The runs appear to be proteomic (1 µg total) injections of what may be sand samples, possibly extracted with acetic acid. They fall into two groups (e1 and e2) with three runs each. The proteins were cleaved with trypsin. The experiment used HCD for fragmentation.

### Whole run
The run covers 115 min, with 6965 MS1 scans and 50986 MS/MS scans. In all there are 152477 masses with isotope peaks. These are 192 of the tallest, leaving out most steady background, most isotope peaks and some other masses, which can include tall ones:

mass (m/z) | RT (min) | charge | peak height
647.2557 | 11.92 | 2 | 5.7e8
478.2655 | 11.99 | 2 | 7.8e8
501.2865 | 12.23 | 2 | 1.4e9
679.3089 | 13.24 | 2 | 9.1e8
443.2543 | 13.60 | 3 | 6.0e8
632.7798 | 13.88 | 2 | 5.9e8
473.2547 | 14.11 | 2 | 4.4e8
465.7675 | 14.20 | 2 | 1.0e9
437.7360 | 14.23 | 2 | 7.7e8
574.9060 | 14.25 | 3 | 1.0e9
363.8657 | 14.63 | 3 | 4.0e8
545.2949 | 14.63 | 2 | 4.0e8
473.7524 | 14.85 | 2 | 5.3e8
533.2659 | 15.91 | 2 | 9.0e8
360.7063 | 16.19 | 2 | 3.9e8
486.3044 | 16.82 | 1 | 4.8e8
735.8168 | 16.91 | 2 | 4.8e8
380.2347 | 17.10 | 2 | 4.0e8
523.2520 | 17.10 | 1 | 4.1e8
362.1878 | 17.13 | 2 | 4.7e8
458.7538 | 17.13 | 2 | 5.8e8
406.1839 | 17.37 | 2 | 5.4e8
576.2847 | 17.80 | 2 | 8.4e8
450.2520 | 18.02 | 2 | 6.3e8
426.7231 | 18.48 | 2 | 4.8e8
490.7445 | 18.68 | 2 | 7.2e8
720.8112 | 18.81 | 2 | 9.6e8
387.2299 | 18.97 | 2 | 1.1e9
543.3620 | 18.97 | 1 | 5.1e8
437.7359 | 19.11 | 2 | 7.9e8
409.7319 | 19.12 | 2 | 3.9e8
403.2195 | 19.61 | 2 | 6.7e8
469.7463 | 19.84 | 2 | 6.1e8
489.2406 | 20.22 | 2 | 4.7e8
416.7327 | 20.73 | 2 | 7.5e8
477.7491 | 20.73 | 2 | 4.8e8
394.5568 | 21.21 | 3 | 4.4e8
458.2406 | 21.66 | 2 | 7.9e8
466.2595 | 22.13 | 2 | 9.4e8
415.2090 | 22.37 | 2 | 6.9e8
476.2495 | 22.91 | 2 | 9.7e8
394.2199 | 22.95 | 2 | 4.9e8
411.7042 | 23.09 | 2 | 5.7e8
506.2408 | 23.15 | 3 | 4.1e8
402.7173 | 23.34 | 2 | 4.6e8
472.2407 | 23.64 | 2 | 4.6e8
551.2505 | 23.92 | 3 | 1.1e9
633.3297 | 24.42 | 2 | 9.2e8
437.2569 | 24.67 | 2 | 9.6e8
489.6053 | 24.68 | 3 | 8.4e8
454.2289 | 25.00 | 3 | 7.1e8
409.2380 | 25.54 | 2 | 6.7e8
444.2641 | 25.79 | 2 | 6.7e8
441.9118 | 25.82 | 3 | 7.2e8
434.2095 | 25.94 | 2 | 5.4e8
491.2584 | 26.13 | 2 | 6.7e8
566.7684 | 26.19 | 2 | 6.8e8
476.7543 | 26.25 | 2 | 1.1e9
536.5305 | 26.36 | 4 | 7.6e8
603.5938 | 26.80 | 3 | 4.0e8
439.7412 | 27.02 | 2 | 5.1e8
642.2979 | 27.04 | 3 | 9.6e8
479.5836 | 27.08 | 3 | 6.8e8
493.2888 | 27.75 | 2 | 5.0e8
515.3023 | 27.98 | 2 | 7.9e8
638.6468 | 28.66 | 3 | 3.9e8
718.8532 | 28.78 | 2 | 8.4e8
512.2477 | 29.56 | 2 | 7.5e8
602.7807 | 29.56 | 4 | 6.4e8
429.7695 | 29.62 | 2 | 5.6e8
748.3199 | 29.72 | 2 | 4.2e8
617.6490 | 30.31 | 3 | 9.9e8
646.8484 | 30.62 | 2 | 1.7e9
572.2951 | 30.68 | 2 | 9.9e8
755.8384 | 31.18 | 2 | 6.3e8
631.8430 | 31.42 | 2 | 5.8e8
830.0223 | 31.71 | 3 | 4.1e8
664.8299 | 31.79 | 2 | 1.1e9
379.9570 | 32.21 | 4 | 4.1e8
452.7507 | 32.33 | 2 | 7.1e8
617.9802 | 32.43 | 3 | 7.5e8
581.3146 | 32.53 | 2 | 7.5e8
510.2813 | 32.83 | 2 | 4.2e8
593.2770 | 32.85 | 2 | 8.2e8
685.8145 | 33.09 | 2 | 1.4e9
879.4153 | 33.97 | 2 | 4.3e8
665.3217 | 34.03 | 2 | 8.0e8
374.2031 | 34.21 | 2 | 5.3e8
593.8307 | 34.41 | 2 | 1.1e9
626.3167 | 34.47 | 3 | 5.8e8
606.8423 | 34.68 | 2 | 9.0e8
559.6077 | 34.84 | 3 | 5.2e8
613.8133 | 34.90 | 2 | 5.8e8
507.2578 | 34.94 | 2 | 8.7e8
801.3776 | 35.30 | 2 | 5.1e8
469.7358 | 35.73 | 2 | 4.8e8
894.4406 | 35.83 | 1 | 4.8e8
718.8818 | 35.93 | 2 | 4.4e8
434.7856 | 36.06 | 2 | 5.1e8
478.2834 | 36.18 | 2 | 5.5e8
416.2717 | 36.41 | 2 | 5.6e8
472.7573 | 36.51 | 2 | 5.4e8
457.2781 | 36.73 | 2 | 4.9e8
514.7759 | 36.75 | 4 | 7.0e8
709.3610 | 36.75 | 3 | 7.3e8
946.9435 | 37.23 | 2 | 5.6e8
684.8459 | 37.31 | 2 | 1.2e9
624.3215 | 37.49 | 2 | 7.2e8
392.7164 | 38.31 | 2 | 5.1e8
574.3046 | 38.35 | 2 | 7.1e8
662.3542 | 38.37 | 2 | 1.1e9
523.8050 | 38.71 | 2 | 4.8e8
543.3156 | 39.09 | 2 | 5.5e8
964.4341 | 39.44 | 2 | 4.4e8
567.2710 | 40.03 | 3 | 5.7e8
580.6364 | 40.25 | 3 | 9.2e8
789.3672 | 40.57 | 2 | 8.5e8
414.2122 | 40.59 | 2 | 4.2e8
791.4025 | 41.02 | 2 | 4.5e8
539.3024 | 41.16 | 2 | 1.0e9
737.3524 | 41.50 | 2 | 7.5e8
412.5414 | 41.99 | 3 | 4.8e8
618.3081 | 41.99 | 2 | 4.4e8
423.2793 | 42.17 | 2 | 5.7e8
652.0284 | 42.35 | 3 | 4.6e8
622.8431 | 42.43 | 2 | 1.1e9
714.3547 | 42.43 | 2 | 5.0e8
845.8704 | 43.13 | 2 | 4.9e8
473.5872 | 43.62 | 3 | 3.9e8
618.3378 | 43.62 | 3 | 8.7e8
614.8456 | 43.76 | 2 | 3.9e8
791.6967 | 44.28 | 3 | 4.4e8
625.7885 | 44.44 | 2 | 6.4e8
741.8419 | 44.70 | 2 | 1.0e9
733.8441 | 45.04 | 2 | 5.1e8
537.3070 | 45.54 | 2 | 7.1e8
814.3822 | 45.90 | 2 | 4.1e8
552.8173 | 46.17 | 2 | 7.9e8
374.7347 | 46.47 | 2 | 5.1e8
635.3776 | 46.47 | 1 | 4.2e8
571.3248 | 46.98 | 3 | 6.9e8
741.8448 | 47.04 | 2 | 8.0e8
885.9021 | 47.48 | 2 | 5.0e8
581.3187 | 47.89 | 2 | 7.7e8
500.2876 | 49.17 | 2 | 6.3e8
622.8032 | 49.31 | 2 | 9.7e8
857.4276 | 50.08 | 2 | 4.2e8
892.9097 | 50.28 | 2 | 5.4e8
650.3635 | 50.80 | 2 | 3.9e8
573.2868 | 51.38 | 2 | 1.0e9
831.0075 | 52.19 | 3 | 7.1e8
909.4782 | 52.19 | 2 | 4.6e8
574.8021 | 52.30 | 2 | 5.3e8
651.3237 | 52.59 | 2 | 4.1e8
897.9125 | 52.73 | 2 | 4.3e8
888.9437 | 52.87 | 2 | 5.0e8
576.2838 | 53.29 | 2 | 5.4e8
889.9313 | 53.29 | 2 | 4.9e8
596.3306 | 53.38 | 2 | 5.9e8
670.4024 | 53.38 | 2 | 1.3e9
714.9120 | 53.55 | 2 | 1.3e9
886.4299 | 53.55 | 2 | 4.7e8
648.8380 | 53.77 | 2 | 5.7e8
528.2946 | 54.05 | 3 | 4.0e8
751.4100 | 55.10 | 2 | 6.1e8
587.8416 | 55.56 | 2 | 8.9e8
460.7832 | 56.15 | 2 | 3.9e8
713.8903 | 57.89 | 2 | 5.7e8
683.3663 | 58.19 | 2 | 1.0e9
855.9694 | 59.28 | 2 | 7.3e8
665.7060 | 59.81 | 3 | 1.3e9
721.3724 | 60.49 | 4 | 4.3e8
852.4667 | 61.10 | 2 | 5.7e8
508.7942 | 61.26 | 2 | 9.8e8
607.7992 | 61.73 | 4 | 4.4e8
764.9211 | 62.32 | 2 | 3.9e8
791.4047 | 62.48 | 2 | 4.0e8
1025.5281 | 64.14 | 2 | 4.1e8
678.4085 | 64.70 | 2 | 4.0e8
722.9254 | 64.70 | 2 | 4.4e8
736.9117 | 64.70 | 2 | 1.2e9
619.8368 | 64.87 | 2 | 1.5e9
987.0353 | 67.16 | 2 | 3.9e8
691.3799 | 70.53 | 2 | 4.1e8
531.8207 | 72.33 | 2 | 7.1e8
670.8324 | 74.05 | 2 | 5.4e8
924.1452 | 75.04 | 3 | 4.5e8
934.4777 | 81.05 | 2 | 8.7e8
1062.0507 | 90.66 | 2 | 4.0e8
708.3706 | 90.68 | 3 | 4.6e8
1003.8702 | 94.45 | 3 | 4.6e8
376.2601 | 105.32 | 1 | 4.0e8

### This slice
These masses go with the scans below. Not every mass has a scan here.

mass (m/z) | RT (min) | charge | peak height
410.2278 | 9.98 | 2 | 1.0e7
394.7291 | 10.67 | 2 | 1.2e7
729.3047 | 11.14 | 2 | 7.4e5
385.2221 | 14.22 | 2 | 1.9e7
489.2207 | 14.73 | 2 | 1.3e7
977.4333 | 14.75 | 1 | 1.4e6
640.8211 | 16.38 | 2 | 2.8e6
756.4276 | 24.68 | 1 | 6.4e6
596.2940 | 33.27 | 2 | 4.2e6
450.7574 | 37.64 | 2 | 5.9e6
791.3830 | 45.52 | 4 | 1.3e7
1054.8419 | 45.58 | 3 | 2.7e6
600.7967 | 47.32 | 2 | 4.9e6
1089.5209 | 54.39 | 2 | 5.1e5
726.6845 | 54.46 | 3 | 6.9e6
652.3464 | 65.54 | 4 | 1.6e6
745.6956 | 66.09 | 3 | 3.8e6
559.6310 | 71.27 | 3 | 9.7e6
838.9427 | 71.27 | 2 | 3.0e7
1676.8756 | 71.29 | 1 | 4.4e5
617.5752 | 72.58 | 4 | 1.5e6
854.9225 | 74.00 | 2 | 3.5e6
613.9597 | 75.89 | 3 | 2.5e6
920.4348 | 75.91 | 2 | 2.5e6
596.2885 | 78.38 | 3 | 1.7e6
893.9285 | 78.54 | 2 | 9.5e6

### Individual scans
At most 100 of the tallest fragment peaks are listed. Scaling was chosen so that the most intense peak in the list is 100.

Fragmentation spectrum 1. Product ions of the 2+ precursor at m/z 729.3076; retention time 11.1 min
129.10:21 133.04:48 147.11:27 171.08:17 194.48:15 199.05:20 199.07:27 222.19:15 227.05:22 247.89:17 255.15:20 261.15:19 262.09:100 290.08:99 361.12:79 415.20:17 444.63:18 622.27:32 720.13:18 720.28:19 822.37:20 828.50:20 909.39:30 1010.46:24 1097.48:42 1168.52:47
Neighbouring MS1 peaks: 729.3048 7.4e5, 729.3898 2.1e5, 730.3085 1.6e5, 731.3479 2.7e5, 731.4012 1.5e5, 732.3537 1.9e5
First choice: C(+57.02)EASTSSLNSC(+57.02)NK (99%)
Fragment matches:
y1-H2O+	129.10
a1+	133.04
y1+	147.11
y2+	261.15
a2+	262.09
b2+	290.08
b3+	361.12
y5+	622.27
y7+	822.37
y9+	1010.46
y10+	1097.48
y11+	1168.52

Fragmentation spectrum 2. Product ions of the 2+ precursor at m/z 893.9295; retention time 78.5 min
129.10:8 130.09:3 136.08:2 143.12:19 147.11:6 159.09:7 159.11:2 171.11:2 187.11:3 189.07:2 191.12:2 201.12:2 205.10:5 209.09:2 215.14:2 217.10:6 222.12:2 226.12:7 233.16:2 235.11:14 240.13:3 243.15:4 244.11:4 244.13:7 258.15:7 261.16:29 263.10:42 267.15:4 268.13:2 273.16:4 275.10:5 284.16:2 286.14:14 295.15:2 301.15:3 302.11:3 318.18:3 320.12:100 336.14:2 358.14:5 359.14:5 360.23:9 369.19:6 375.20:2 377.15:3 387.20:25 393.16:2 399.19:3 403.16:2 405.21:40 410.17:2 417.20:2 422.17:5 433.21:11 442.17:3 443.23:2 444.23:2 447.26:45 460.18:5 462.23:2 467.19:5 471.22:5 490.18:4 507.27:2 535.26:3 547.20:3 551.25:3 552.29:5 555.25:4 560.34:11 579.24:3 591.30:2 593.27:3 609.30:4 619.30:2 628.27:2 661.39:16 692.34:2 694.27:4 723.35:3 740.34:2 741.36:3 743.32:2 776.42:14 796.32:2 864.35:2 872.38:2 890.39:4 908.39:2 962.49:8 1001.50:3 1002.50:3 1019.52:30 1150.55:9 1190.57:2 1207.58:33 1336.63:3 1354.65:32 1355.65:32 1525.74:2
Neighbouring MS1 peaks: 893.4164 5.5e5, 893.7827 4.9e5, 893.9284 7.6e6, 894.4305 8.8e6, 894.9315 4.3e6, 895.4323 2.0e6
First choice: FDGIFGMGWDTISVNK (99%)
Fragment matches:
y1-H2O+	129.10
y1-NH3+	130.09
int(GI-CO)	143.12
y1+	147.11
imm W	159.09
int(SV-CO)	159.11
int(GI)	171.11
int(SV)	187.11
int(GM)	189.07
int(IS)	201.12
int(FG)	205.10
int(TI)	215.14
a2+	235.11
y2-H2O+	243.15
int(GW)	244.11
y2-NH3+	244.13
y2+	261.16
b2+	263.10
int(DGI)	286.14
int(SVN)	301.15
b3-H2O+	302.11
int(GIF)	318.18
b3+	320.12
int(FGM)	336.14
int(GWD)	359.14
y3+	360.23
int(GIFG)	375.20
int(FGMG)	393.16
int(WDT)	403.16
a4+	405.21
int(DTIS)	417.20
b4+	433.21
y4+	447.26
int(GWDT)	460.18
int(MGWD)	490.18
y5+	560.34
y6+	661.39
y7+	776.42
y8+	962.49
y9-H2O+	1001.50
y9-H2O+ 13C	1002.50
y9+	1019.52
y10+	1150.55
y11+	1207.58
y12-H2O+	1336.63
y12+	1354.65
y12+ 13C	1355.65

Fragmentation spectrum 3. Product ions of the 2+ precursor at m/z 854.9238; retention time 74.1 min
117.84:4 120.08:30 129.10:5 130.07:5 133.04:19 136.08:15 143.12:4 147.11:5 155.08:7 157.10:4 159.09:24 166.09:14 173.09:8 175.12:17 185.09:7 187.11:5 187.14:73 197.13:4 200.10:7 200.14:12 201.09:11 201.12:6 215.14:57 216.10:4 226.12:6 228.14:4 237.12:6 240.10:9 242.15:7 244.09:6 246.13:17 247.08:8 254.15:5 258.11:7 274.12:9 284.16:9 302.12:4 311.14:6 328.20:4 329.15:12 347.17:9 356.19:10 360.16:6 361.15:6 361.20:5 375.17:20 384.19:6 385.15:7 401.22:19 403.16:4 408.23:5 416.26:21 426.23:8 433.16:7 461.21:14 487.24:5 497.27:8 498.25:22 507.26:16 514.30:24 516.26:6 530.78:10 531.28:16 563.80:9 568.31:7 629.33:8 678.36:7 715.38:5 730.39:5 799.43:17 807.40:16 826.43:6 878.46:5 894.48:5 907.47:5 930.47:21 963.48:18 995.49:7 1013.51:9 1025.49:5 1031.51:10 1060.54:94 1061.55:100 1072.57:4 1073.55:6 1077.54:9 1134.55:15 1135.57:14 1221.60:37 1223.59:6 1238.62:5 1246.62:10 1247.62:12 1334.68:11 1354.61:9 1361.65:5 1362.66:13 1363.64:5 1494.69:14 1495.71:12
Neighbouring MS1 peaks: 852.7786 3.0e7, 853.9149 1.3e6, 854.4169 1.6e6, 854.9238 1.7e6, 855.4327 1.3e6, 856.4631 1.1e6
First choice: TIC(+57.02)LSGFMGIDLPER (99%)
Fragment matches:
imm F	120.08
imm C(cam)	133.04
y1+	175.12
a2+	187.14
b2-H2O+	197.13
b2+	215.14
a3+	347.17
int(C(+57.02)LS)	361.15
b3+	375.17
y3-NH3+	384.19
y3+	401.22
y4-NH3+	497.27
y4+	514.30
y5+	629.33
y7+	799.43
y8+	930.47
y9+	1077.54
y10+	1134.55
y11+	1221.60
y12+	1334.68
y13+	1494.69

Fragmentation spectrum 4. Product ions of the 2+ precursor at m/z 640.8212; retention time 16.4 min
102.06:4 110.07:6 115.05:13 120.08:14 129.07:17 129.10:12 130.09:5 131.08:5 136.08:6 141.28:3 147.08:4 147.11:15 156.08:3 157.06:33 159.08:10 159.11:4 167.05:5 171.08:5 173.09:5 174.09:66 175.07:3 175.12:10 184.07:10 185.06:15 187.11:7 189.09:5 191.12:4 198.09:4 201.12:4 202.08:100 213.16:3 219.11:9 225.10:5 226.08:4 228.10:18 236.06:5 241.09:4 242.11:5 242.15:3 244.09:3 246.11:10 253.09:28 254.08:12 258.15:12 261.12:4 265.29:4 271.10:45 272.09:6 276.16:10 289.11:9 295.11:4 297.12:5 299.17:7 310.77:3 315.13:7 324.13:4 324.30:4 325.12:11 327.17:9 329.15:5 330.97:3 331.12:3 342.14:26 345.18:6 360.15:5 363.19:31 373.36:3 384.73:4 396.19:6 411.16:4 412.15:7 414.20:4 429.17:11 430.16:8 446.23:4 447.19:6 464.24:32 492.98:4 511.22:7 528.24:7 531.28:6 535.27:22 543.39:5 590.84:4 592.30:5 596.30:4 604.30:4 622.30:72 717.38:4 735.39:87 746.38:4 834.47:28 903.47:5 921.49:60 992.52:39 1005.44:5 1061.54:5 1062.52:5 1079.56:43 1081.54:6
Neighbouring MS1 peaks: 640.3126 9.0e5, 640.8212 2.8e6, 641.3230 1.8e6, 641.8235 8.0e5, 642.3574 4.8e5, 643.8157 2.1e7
First choice: NSSASVISATSEK (99%)
Fragment matches:
imm E	102.06
y1-H2O+	129.10
y1-NH3+	130.09
int(SA-CO)	131.08
int(SS-CO)	147.08
y1+	147.11
int(SS-H2O)	157.06
int(SA)	159.08
int(SV-CO)	159.11
int(TS-H2O)	171.08
int(AT)	173.09
a2+	174.09
int(SS)	175.07
b2-H2O+	184.07
b2-NH3+	185.06
int(SV)	187.11
int(TS)	189.09
int(IS)	201.12
b2+	202.08
int(VI)	213.16
int(SSA-H2O)	228.10
int(SSA)	246.11
y2-H2O+	258.15
a3+	261.12
b3-H2O+	271.10
b3-NH3+	272.09
y2+	276.16
b3+	289.11
b4-H2O+	342.14
y3-H2O+	345.18
b4+	360.15
y3+	363.19
b5-H2O+	429.17
b5-NH3+	430.16
y4-H2O+	446.23
b5+	447.19
y4+	464.24
b6-H2O+	528.24
y11-H2O++	531.28
y5+	535.27
y6-H2O+	604.30
y6+	622.30
y7-H2O+	717.38
y7+	735.39
y8+	834.47
y9-H2O+	903.47
y9+	921.49
y10+	992.52
y11-H2O+	1061.54
y11-NH3+	1062.52
y11+	1079.56

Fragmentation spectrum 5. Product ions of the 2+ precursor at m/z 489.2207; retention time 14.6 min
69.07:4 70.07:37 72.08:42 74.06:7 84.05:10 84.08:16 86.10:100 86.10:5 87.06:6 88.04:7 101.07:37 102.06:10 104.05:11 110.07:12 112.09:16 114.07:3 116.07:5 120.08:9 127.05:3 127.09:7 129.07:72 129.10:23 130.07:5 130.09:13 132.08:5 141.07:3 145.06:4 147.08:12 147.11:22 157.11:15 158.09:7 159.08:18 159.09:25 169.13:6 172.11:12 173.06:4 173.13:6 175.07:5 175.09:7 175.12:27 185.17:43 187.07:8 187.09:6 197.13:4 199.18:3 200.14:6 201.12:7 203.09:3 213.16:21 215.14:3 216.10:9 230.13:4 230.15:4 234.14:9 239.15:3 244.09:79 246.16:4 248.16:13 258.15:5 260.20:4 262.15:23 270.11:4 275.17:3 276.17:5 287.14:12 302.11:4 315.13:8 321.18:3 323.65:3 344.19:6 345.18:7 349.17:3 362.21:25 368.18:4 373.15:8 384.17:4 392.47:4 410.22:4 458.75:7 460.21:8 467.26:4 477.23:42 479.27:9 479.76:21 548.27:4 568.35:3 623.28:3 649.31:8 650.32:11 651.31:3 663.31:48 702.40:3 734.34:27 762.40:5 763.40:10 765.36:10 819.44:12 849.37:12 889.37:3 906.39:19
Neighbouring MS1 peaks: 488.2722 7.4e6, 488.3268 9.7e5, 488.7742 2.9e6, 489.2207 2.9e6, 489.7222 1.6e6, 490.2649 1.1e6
First choice: AGDAWDNTK (99%)
Fragment matches:
imm T	74.06
imm K-NH3	84.08
imm N	87.06
imm D	88.04
a2+	101.07
b2+	129.07
y1-H2O+	129.10
y1-NH3+	130.09
y1+	147.11
imm W	159.09
a3+	216.10
y2-H2O+	230.15
b3+	244.09
y2+	248.16
a4+	287.14
b4+	315.13
y5-NH3++	323.65
y3-H2O+	344.19
y3-NH3+	345.18
y3+	362.21
int(DAW)	373.15
y4-NH3+	460.21
y4+	477.23
y5+	663.31
y6+	734.34
y8-NH3+	889.37
y8+	906.39

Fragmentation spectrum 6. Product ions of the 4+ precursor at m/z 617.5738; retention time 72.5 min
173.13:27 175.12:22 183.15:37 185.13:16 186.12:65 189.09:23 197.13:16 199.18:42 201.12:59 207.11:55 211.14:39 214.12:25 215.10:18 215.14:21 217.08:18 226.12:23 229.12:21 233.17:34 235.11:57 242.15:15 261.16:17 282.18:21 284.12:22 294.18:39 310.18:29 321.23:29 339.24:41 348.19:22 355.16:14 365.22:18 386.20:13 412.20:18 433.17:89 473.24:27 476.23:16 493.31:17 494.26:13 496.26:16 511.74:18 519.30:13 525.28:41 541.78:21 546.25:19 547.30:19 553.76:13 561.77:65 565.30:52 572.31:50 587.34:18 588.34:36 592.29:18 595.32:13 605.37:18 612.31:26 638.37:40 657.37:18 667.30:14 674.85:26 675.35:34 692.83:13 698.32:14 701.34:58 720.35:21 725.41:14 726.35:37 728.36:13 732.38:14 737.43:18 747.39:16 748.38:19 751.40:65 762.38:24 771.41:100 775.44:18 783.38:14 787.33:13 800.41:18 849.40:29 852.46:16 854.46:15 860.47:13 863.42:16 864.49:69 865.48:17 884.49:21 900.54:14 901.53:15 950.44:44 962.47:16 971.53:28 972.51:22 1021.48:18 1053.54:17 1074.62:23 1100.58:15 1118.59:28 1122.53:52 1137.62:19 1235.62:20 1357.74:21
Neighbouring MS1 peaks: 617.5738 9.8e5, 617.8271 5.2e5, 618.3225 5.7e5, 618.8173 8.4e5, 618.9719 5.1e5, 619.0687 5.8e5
First choice: KPLPGYDISFLITASHTEAMFK via the M+1 peak (98%)
Fragment matches:
y2+	294.18
b3-H2O+	321.23
b3+	339.24
int(ISF)	348.19
y6-NH3++	355.16
int(PLPG)	365.22
b7++	386.20
int(PGYD)	433.17
b5+	493.31
y4+	496.26
int(PGYDI)	546.25
y10++	561.77
b6-H2O+	638.37
y12++	674.85
y6+	726.35
y13++	748.38
b7+	771.41
y14-NH3++	783.38
b8+	884.49
y8+	950.44
b9+	971.53
y9+	1021.48
b10-H2O+	1100.58
b10+	1118.59
y10+	1122.53
y11+	1235.62

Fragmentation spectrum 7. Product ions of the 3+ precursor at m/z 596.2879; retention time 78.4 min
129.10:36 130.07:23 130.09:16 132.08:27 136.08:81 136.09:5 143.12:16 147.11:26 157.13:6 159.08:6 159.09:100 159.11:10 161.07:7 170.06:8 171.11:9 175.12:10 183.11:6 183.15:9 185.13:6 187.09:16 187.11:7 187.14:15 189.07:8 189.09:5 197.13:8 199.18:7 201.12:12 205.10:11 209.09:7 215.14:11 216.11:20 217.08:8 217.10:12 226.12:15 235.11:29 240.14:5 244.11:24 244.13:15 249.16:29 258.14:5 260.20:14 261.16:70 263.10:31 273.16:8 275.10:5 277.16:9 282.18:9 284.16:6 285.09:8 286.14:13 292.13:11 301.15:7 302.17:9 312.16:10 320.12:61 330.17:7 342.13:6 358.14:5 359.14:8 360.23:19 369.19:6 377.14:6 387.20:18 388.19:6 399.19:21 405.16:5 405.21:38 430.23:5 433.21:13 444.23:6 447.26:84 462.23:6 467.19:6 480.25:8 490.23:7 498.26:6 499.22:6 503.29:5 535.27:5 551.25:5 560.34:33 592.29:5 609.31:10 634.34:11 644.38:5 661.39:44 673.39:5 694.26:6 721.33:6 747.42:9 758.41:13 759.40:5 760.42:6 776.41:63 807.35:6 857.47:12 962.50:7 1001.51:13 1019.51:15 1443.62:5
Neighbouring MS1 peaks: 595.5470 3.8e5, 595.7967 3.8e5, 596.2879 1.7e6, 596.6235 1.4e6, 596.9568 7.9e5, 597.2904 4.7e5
The same neutral mass as scan 2, at another charge and at about the same time. Recurring here: scan 2's y2+, y3+, y4+, y5+, y6+, y7+, y8+ and y9+.
First choice: FDGIFGMGWDTISVNK (99%)
Fragment matches:
y1-H2O+	129.10
y1-NH3+	130.09
int(GI-CO)	143.12
y1+	147.11
imm W	159.09
int(SV-CO)	159.11
int(GM-CO)	161.07
int(GI)	171.11
int(IS-H2O)	183.11
int(SV)	187.11
int(TI-CO)	187.14
int(GM)	189.07
int(DT-CO)	189.09
int(TI-H2O)	197.13
int(IS)	201.12
int(FG)	205.10
int(TI)	215.14
int(GW-CO)	216.11
int(DT)	217.08
a2+	235.11
int(GW)	244.11
y2-NH3+	244.13
y2+	261.16
b2+	263.10
int(TIS-H2O)	284.16
int(DGI)	286.14
a3+	292.13
int(SVN)	301.15
int(TIS)	302.17
int(DTI-H2O)	312.16
b3+	320.12
int(DTI)	330.17
int(GWD)	359.14
y3+	360.23
a4+	405.21
y4-NH3+	430.23
b4+	433.21
y4+	447.26
y5+	560.34
y6+	661.39
y7-H2O+	758.41
y7-NH3+	759.40
y7+	776.41
b8-H2O+	807.35
y8+	962.50
y9-H2O+	1001.51
y9+	1019.51

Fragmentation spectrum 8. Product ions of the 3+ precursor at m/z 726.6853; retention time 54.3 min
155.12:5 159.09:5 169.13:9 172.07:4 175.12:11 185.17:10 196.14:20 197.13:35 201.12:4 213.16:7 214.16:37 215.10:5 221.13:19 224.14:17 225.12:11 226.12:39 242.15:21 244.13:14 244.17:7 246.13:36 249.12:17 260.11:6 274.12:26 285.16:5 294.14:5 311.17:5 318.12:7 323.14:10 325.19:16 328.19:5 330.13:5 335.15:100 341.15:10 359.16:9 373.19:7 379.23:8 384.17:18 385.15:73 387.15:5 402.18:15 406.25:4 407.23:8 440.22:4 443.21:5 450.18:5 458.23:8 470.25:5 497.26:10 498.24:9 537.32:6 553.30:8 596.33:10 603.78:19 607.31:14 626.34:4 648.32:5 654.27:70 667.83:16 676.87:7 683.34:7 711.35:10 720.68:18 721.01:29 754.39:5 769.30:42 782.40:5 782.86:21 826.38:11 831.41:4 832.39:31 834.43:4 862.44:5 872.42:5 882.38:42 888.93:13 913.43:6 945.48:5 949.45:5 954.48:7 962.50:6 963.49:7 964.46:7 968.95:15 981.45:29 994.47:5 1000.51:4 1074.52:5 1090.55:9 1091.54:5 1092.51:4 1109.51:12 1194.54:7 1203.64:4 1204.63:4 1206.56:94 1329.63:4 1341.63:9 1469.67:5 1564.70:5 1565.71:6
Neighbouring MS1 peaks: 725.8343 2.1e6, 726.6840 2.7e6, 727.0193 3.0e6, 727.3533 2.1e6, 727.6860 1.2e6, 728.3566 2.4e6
First choice: QLC(+57.02)IVDDKPQVLDGFDC(+57.02)R (99%)
Fragment matches:
y1+	175.12
int(IV-CO)	185.17
int(IV)	213.16
a2+	214.16
int(VD)	215.10
b2-H2O+	224.14
b2-NH3+	225.12
int(PQ)	226.12
b2+	242.15
int(DK)	244.13
int(LC(+57.02)-CO)	246.13
int(LC(+57.02))	274.12
y2-NH3+	318.12
int(PQV)	325.19
int(IVD)	328.19
int(VDD)	330.13
y2+	335.15
int(DDK)	359.16
b3-H2O+	384.17
y6++	385.15
b3+	402.18
int(IVDD)	443.21
y3+	450.18
int(VDDK)	458.23
b4-H2O+	497.26
b4-NH3+	498.24
int(PQVLD)	553.30
b5-H2O+	596.33
y10++	603.78
y5+	654.27
y11++	667.83
b6-H2O+	711.35
precursor-H2O+++	720.68
precursor-NH3+++	721.01
y6+	769.30
b14-H2O++	782.40
y13++	782.86
b7-H2O+	826.38
y14++	832.39
y7+	882.38
y15++	888.93
b8-H2O+	954.48
y16++	968.95
y8+	981.45
y9+	1109.51
y10+	1206.56
y13+	1564.70
y13+ 13C	1565.71

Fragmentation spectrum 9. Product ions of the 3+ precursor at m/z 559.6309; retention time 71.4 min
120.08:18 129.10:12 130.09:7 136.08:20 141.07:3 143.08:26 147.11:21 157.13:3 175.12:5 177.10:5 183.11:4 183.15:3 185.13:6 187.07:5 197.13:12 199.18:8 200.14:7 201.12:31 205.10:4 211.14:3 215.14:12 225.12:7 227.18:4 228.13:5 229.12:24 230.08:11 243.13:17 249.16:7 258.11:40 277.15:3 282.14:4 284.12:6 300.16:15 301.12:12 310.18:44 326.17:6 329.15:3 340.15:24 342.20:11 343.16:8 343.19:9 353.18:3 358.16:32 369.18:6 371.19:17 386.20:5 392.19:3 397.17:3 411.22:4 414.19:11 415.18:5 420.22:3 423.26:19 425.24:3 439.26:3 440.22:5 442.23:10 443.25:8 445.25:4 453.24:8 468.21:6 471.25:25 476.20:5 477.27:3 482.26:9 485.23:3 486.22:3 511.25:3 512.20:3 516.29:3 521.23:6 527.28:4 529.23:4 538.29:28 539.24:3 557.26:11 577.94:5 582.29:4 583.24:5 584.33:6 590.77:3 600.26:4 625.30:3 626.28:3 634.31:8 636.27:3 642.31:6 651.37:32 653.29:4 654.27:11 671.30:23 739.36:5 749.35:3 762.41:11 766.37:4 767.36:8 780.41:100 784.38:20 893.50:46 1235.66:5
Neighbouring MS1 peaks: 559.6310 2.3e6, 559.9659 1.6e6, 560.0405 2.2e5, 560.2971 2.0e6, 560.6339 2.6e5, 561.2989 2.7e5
First choice: AADLADNLIEIDLYK (99%)
Fragment matches:
y1-H2O+	129.10
y1-NH3+	130.09
imm Y	136.08
b2+	143.08
y1+	147.11
int(LA-CO)	157.13
int(LA)	185.13
int(AD)	187.07
int(LI-CO)	199.18
int(NL-CO)	200.14
int(DL-CO)	201.12
int(IE-CO)	215.14
int(IE-H2O)	225.12
int(LI)	227.18
int(NL)	228.13
int(DL)	229.12
int(DN)	230.08
int(IE)	243.13
int(LY-CO)	249.16
b3+	258.11
int(LY)	277.15
int(ADL)	300.16
int(ADN)	301.12
y2+	310.18
int(EID-H2O)	340.15
int(IDL)	342.20
int(DNL)	343.16
b4-H2O+	353.18
int(EID)	358.16
b4+	371.19
int(DLY)	392.19
int(DLAD)	415.18
y3+	423.26
b5+	442.23
int(IEID)	471.25
y4+	538.29
b6-H2O+	539.24
b6+	557.26
y5+	651.37
b7-H2O+	653.29
b7-NH3+	654.27
b7+	671.30
y6-H2O+	762.41
b8-H2O+	766.37
b8-NH3+	767.36
y6+	780.41
b8+	784.38
y7+	893.50
y10+	1235.66

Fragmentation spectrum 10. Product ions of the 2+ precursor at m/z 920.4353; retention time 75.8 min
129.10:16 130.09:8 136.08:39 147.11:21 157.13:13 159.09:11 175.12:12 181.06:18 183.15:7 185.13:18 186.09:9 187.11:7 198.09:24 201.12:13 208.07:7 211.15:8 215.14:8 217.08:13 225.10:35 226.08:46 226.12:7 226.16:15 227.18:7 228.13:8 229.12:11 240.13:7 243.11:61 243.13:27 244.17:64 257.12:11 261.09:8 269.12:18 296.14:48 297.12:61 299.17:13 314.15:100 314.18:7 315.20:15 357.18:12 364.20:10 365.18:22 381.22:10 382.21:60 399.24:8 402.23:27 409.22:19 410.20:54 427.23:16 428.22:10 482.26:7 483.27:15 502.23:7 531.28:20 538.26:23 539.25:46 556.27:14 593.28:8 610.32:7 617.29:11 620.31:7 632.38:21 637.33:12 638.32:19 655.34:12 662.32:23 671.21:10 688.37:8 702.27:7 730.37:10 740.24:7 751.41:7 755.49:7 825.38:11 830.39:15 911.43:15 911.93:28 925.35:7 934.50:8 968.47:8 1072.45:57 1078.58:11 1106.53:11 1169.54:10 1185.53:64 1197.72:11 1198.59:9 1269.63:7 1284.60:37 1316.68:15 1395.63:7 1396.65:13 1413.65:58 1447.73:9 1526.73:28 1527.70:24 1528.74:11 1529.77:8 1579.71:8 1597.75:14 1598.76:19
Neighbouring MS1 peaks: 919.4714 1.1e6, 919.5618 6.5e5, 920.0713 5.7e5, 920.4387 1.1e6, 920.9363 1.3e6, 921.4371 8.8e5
First choice: QNAIEVIC(+57.02)SYMESAPK (99%)
Fragment matches:
y1-H2O+	129.10
y1-NH3+	130.09
imm Y	136.08
y1+	147.11
int(AI-CO)	157.13
int(AI)	185.13
int(NA)	186.09
int(EV-CO)	201.12
int(IE-CO)	215.14
int(ES)	217.08
b2-H2O+	225.10
b2-NH3+	226.08
y2-H2O+	226.16
int(EV)	229.12
b2+	243.11
int(IE)	243.13
y2+	244.17
int(ME)	261.09
b3-H2O+	296.14
b3-NH3+	297.12
int(NAI)	299.17
b3+	314.15
y3+	315.20
a4+	399.24
y4+	402.23
b4-H2O+	409.22
b4-NH3+	410.20
b4+	427.23
int(EVIC(+57.02))	502.23
y5+	531.28
b5-H2O+	538.26
b5-NH3+	539.25
b5+	556.27
b6-H2O+	637.33
b6-NH3+	638.32
b6+	655.34
y6+	662.32
b7-NH3+	751.41
y7+	825.38
precursor-H2O++	911.43
precursor-NH3++	911.93
y9+	1072.45
y10+	1185.53
y11+	1284.60
y12-H2O+	1395.63
y12+	1413.65
y13+	1526.73
y14+	1597.75
y14+ 13C	1598.76

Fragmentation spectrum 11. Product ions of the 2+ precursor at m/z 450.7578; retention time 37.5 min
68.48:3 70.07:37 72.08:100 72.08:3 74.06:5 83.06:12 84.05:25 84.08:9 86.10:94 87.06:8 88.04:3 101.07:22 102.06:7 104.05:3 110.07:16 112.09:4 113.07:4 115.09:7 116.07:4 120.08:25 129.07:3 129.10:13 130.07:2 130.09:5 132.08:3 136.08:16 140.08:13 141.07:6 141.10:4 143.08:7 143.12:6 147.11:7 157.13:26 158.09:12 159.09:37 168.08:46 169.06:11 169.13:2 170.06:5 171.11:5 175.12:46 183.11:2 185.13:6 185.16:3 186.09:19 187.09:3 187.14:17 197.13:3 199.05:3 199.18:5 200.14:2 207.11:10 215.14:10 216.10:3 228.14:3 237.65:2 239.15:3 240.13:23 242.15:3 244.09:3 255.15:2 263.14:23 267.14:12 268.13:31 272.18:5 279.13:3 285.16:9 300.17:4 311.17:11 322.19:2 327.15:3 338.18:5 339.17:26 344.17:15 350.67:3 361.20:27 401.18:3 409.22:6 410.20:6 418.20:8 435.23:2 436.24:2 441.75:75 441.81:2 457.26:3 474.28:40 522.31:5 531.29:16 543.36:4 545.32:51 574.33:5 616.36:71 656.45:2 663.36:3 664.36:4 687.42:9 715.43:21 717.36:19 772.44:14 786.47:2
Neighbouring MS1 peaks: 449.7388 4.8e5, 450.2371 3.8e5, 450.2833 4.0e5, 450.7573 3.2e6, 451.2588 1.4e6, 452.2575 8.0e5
First choice: QGVAALWR (99%)
Fragment matches:
imm V	72.08
imm Q-NH3	84.05
imm L/I	86.10
a1+	101.07
imm R-NH3	112.09
int(AA-CO)	115.09
int(AA)	143.08
int(VA-CO)	143.12
int(AL-CO)	157.13
a2+	158.09
imm W	159.09
b2-H2O+	168.08
b2-NH3+	169.06
int(VA)	171.11
y1+	175.12
int(AL)	185.13
b2+	186.09
int(GVA)	228.14
int(VAA)	242.15
b3-H2O+	267.14
b3-NH3+	268.13
b3+	285.16
y5-NH3++	300.17
b4-H2O+	338.18
b4-NH3+	339.17
y2-NH3+	344.17
y2+	361.20
b5-H2O+	409.22
b5-NH3+	410.20
precursor-H2O++	441.75
y3-NH3+	457.26
y3+	474.28
b6-H2O+	522.31
y4+	545.32
y5+	616.36
y6+	715.43
y7+	772.44

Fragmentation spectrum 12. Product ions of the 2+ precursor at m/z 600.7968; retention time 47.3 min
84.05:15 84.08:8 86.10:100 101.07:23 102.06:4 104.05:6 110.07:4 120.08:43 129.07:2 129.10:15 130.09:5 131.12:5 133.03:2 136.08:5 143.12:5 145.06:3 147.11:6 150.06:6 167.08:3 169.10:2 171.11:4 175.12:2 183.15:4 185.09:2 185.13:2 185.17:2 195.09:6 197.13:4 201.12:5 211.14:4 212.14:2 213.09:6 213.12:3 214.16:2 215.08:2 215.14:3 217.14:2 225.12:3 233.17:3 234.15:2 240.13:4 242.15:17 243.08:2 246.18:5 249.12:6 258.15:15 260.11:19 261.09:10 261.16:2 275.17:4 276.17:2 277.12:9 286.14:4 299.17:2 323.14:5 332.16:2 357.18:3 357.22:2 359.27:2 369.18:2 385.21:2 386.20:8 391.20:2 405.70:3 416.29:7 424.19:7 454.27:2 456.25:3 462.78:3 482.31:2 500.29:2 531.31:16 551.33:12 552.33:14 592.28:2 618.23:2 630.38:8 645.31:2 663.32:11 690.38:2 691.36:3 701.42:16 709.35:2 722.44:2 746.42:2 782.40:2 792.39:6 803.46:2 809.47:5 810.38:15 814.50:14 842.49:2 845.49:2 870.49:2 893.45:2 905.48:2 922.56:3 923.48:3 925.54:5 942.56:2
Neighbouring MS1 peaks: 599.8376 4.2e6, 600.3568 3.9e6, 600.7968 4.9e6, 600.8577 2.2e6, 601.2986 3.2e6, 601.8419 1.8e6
First choice: GHQTPAAFLQM (99%)
Fragment matches:
imm Q-NH3	84.05
imm L/I	86.10
imm Q	101.07
imm M	104.05
imm H	110.07
imm F	120.08
y1+	150.06
b2+	195.09
int(PAA)	240.13
y2-H2O+	260.11
y2-NH3+	261.09
b3+	323.14
b7++	332.16
y3+	391.20
b8++	405.70
b4+	424.19
b6+	592.28
b7-H2O+	645.31
b7+	663.32
a8+	782.40
b8-H2O+	792.39
b8+	810.38
b9-H2O+	905.48
b9+	923.48

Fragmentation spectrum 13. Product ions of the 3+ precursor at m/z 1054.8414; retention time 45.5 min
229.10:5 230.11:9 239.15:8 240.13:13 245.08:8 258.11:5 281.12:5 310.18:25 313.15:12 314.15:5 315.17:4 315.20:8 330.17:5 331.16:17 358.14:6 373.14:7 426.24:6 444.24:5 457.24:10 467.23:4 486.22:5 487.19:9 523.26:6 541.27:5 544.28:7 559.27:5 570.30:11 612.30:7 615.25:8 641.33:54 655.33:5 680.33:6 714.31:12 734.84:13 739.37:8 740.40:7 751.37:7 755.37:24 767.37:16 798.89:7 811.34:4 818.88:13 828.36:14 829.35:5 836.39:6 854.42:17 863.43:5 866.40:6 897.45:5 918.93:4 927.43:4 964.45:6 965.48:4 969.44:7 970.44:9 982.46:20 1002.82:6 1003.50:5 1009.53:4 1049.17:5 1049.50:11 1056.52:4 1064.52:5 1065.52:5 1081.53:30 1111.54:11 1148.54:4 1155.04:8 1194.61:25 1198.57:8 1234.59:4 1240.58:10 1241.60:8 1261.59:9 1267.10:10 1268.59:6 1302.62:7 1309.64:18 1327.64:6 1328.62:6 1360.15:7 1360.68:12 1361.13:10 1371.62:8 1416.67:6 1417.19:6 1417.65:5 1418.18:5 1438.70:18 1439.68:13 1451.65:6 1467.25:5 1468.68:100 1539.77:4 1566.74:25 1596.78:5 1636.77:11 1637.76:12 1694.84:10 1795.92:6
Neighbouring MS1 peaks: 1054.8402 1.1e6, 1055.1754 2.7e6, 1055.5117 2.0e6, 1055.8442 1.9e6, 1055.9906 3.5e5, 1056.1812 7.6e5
First choice: SAATLDAHSQVLDEQKPMEEQVNPSFYK (99%)
Fragment matches:
int(PM)	229.10
b3+	230.11
int(DE)	245.08
int(EQ)	258.11
y2+	310.18
b4-H2O+	313.15
int(SQV)	315.17
int(TLD)	330.17
b4+	331.16
int(PME)	358.14
int(DEQ)	373.14
b5-H2O+	426.24
y3+	457.24
int(LDEQ)	486.22
int(PMEE)	487.19
b11++	541.27
y4+	544.28
b6+	559.27
b7-H2O+	612.30
int(PMEEQ)	615.25
y5+	641.33
b13++	655.33
int(PMEEQV)	714.31
y12++	734.84
a8+	739.37
y6+	755.37
b8+	767.37
y13++	798.89
b9-H2O+	836.39
y15-NH3++	918.93
b10-H2O+	964.45
y8-NH3+	965.48
b10+	982.46
precursor-NH3+++	1049.17
precursor-NH3+++ 13C	1049.50
b11+	1081.53
y9+	1111.54
b21++	1155.04
b12+	1194.61
y20++	1198.57
y10+	1240.58
b23++	1261.59
y21++	1267.10
y22++	1302.62
b13+	1309.64
y23++	1360.15
y11+	1371.62
y24++	1416.67
b26-H2O++	1418.18
b14+	1438.70
y12-NH3+	1451.65
y12+	1468.68
b15+	1566.74
y13+	1596.78
b16+	1694.84

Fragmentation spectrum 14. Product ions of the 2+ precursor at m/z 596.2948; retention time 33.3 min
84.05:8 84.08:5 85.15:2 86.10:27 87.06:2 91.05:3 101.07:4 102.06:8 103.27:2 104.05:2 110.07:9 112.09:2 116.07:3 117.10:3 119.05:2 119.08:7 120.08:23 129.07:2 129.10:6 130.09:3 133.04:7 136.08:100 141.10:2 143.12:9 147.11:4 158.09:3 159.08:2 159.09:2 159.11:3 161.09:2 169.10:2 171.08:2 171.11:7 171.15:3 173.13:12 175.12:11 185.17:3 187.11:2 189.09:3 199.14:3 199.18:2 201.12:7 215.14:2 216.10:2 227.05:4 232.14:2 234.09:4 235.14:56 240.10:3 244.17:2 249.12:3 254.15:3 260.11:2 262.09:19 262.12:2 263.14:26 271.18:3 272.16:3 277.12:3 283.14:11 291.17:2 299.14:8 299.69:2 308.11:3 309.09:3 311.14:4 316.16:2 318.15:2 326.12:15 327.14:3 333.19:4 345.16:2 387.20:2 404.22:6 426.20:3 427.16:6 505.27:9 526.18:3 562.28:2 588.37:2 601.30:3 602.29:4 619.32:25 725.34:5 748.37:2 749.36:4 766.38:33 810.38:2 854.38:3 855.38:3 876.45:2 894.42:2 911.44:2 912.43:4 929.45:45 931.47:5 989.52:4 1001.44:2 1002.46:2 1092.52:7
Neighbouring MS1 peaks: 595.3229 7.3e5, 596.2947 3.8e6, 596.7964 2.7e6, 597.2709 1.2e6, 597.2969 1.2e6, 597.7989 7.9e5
First choice: VYYFNTATGR (99%)
Fragment matches:
imm N	87.06
imm R-NH3	112.09
imm F	120.08
imm Y	136.08
y1-NH3+	158.09
int(TG)	159.08
y1+	175.12
int(NT)	216.10
y2+	232.14
a2+	235.14
int(FN)	262.12
b2+	263.14
int(YF-CO)	283.14
int(YY-CO)	299.14
int(YF)	311.14
y3-NH3+	316.16
int(YY)	327.14
y3+	333.19
y4-NH3+	387.20
y4+	404.22
b3+	426.20
y5+	505.27
y6-H2O+	601.30
y6-NH3+	602.29
y6+	619.32
y7-H2O+	748.37
y7-NH3+	749.36
y7+	766.38
y8-H2O+	911.44
y8-NH3+	912.43
y8+	929.45
y9+	1092.52

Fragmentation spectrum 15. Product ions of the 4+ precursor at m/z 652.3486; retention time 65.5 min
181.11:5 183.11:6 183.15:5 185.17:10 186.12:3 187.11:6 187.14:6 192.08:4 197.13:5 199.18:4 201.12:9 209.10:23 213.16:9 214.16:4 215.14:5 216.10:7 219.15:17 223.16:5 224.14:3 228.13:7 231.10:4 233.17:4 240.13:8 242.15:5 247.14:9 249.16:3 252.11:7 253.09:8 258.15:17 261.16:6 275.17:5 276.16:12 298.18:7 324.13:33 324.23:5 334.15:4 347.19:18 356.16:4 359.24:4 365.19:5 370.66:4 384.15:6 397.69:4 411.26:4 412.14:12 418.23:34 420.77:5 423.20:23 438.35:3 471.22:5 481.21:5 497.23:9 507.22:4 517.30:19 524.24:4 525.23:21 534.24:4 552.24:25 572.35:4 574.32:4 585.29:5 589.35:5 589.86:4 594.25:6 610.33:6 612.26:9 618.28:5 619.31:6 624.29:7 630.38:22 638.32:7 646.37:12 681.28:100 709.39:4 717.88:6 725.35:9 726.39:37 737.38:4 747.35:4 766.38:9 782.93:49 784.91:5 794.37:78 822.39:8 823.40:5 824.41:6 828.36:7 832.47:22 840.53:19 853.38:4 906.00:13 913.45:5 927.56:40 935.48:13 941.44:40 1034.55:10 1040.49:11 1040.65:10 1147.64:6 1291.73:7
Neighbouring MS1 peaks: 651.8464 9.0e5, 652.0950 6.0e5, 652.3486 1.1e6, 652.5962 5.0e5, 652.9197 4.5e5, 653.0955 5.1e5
First choice: unidentified

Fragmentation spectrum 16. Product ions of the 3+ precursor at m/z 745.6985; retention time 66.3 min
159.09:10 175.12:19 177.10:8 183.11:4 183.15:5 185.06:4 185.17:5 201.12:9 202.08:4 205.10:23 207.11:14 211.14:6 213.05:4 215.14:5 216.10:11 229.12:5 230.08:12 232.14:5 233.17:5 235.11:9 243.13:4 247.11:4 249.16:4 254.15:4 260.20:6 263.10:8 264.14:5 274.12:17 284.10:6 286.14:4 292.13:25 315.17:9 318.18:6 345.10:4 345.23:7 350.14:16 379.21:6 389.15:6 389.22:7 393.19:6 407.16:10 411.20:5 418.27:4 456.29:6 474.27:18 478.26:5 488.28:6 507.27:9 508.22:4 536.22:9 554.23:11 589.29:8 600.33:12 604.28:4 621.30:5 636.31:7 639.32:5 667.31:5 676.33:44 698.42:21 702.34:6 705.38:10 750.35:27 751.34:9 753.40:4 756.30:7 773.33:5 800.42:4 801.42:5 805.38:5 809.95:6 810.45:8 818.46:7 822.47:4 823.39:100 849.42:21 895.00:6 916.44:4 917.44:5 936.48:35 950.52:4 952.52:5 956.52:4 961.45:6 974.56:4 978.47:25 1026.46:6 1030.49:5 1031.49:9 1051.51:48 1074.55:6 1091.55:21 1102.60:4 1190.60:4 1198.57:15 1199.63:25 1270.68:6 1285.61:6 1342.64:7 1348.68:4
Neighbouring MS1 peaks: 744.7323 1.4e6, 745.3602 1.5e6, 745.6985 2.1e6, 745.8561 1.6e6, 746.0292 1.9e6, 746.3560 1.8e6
First choice: NDDSGFTDLAPFHIATDASLK (90%)
Fragment matches:
y4-NH3++	201.12
a2+	202.08
b2-NH3+	213.05
b2+	230.08
y2+	260.20
b3+	345.10
y4+	418.27
y9++	478.26
y11++	600.33
y7+	705.38
y15++	800.42
y8+	818.46
y10+	1102.60
y11+	1199.63
y12+	1270.68
Likely also present: WNTENQLGTVIEVNEQFGR, charge 3, m/z 745.37; its peaks: y1+ 175.12, y2+ 232.14, y3+ 379.21, y4+ 507.27, y5+ 636.31, y6+ 750.35, b6+ 773.33, y7+ 849.42, y8+ 978.47, y9+ 1091.55, y12+ 1348.68

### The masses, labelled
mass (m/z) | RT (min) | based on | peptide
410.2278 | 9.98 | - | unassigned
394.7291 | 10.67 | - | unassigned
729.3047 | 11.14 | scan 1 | C(+57.02)EASTSSLNSC(+57.02)NK
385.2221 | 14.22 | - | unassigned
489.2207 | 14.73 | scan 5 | AGDAWDNTK
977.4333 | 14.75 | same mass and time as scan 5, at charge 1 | AGDAWDNTK
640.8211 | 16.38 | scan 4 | NSSASVISATSEK
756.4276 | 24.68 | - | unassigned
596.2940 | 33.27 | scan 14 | VYYFNTATGR
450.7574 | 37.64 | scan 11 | QGVAALWR
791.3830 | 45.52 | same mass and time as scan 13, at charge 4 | SAATLDAHSQVLDEQKPMEEQVNPSFYK
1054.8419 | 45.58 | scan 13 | SAATLDAHSQVLDEQKPMEEQVNPSFYK
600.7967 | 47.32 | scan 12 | GHQTPAAFLQM
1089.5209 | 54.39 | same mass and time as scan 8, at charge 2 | QLC(+57.02)IVDDKPQVLDGFDC(+57.02)R
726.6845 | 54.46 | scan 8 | QLC(+57.02)IVDDKPQVLDGFDC(+57.02)R
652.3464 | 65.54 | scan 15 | unassigned
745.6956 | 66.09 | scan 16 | NDDSGFTDLAPFHIATDASLK
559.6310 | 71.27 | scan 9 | AADLADNLIEIDLYK
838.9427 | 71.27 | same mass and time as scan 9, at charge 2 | AADLADNLIEIDLYK
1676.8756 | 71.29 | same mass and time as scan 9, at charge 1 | AADLADNLIEIDLYK
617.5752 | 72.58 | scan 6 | KPLPGYDISFLITASHTEAMFK via the M+1 peak
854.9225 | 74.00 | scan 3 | TIC(+57.02)LSGFMGIDLPER
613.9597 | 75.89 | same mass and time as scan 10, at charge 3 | QNAIEVIC(+57.02)SYMESAPK
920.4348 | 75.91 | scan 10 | QNAIEVIC(+57.02)SYMESAPK
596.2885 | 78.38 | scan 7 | FDGIFGMGWDTISVNK
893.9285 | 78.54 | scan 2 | FDGIFGMGWDTISVNK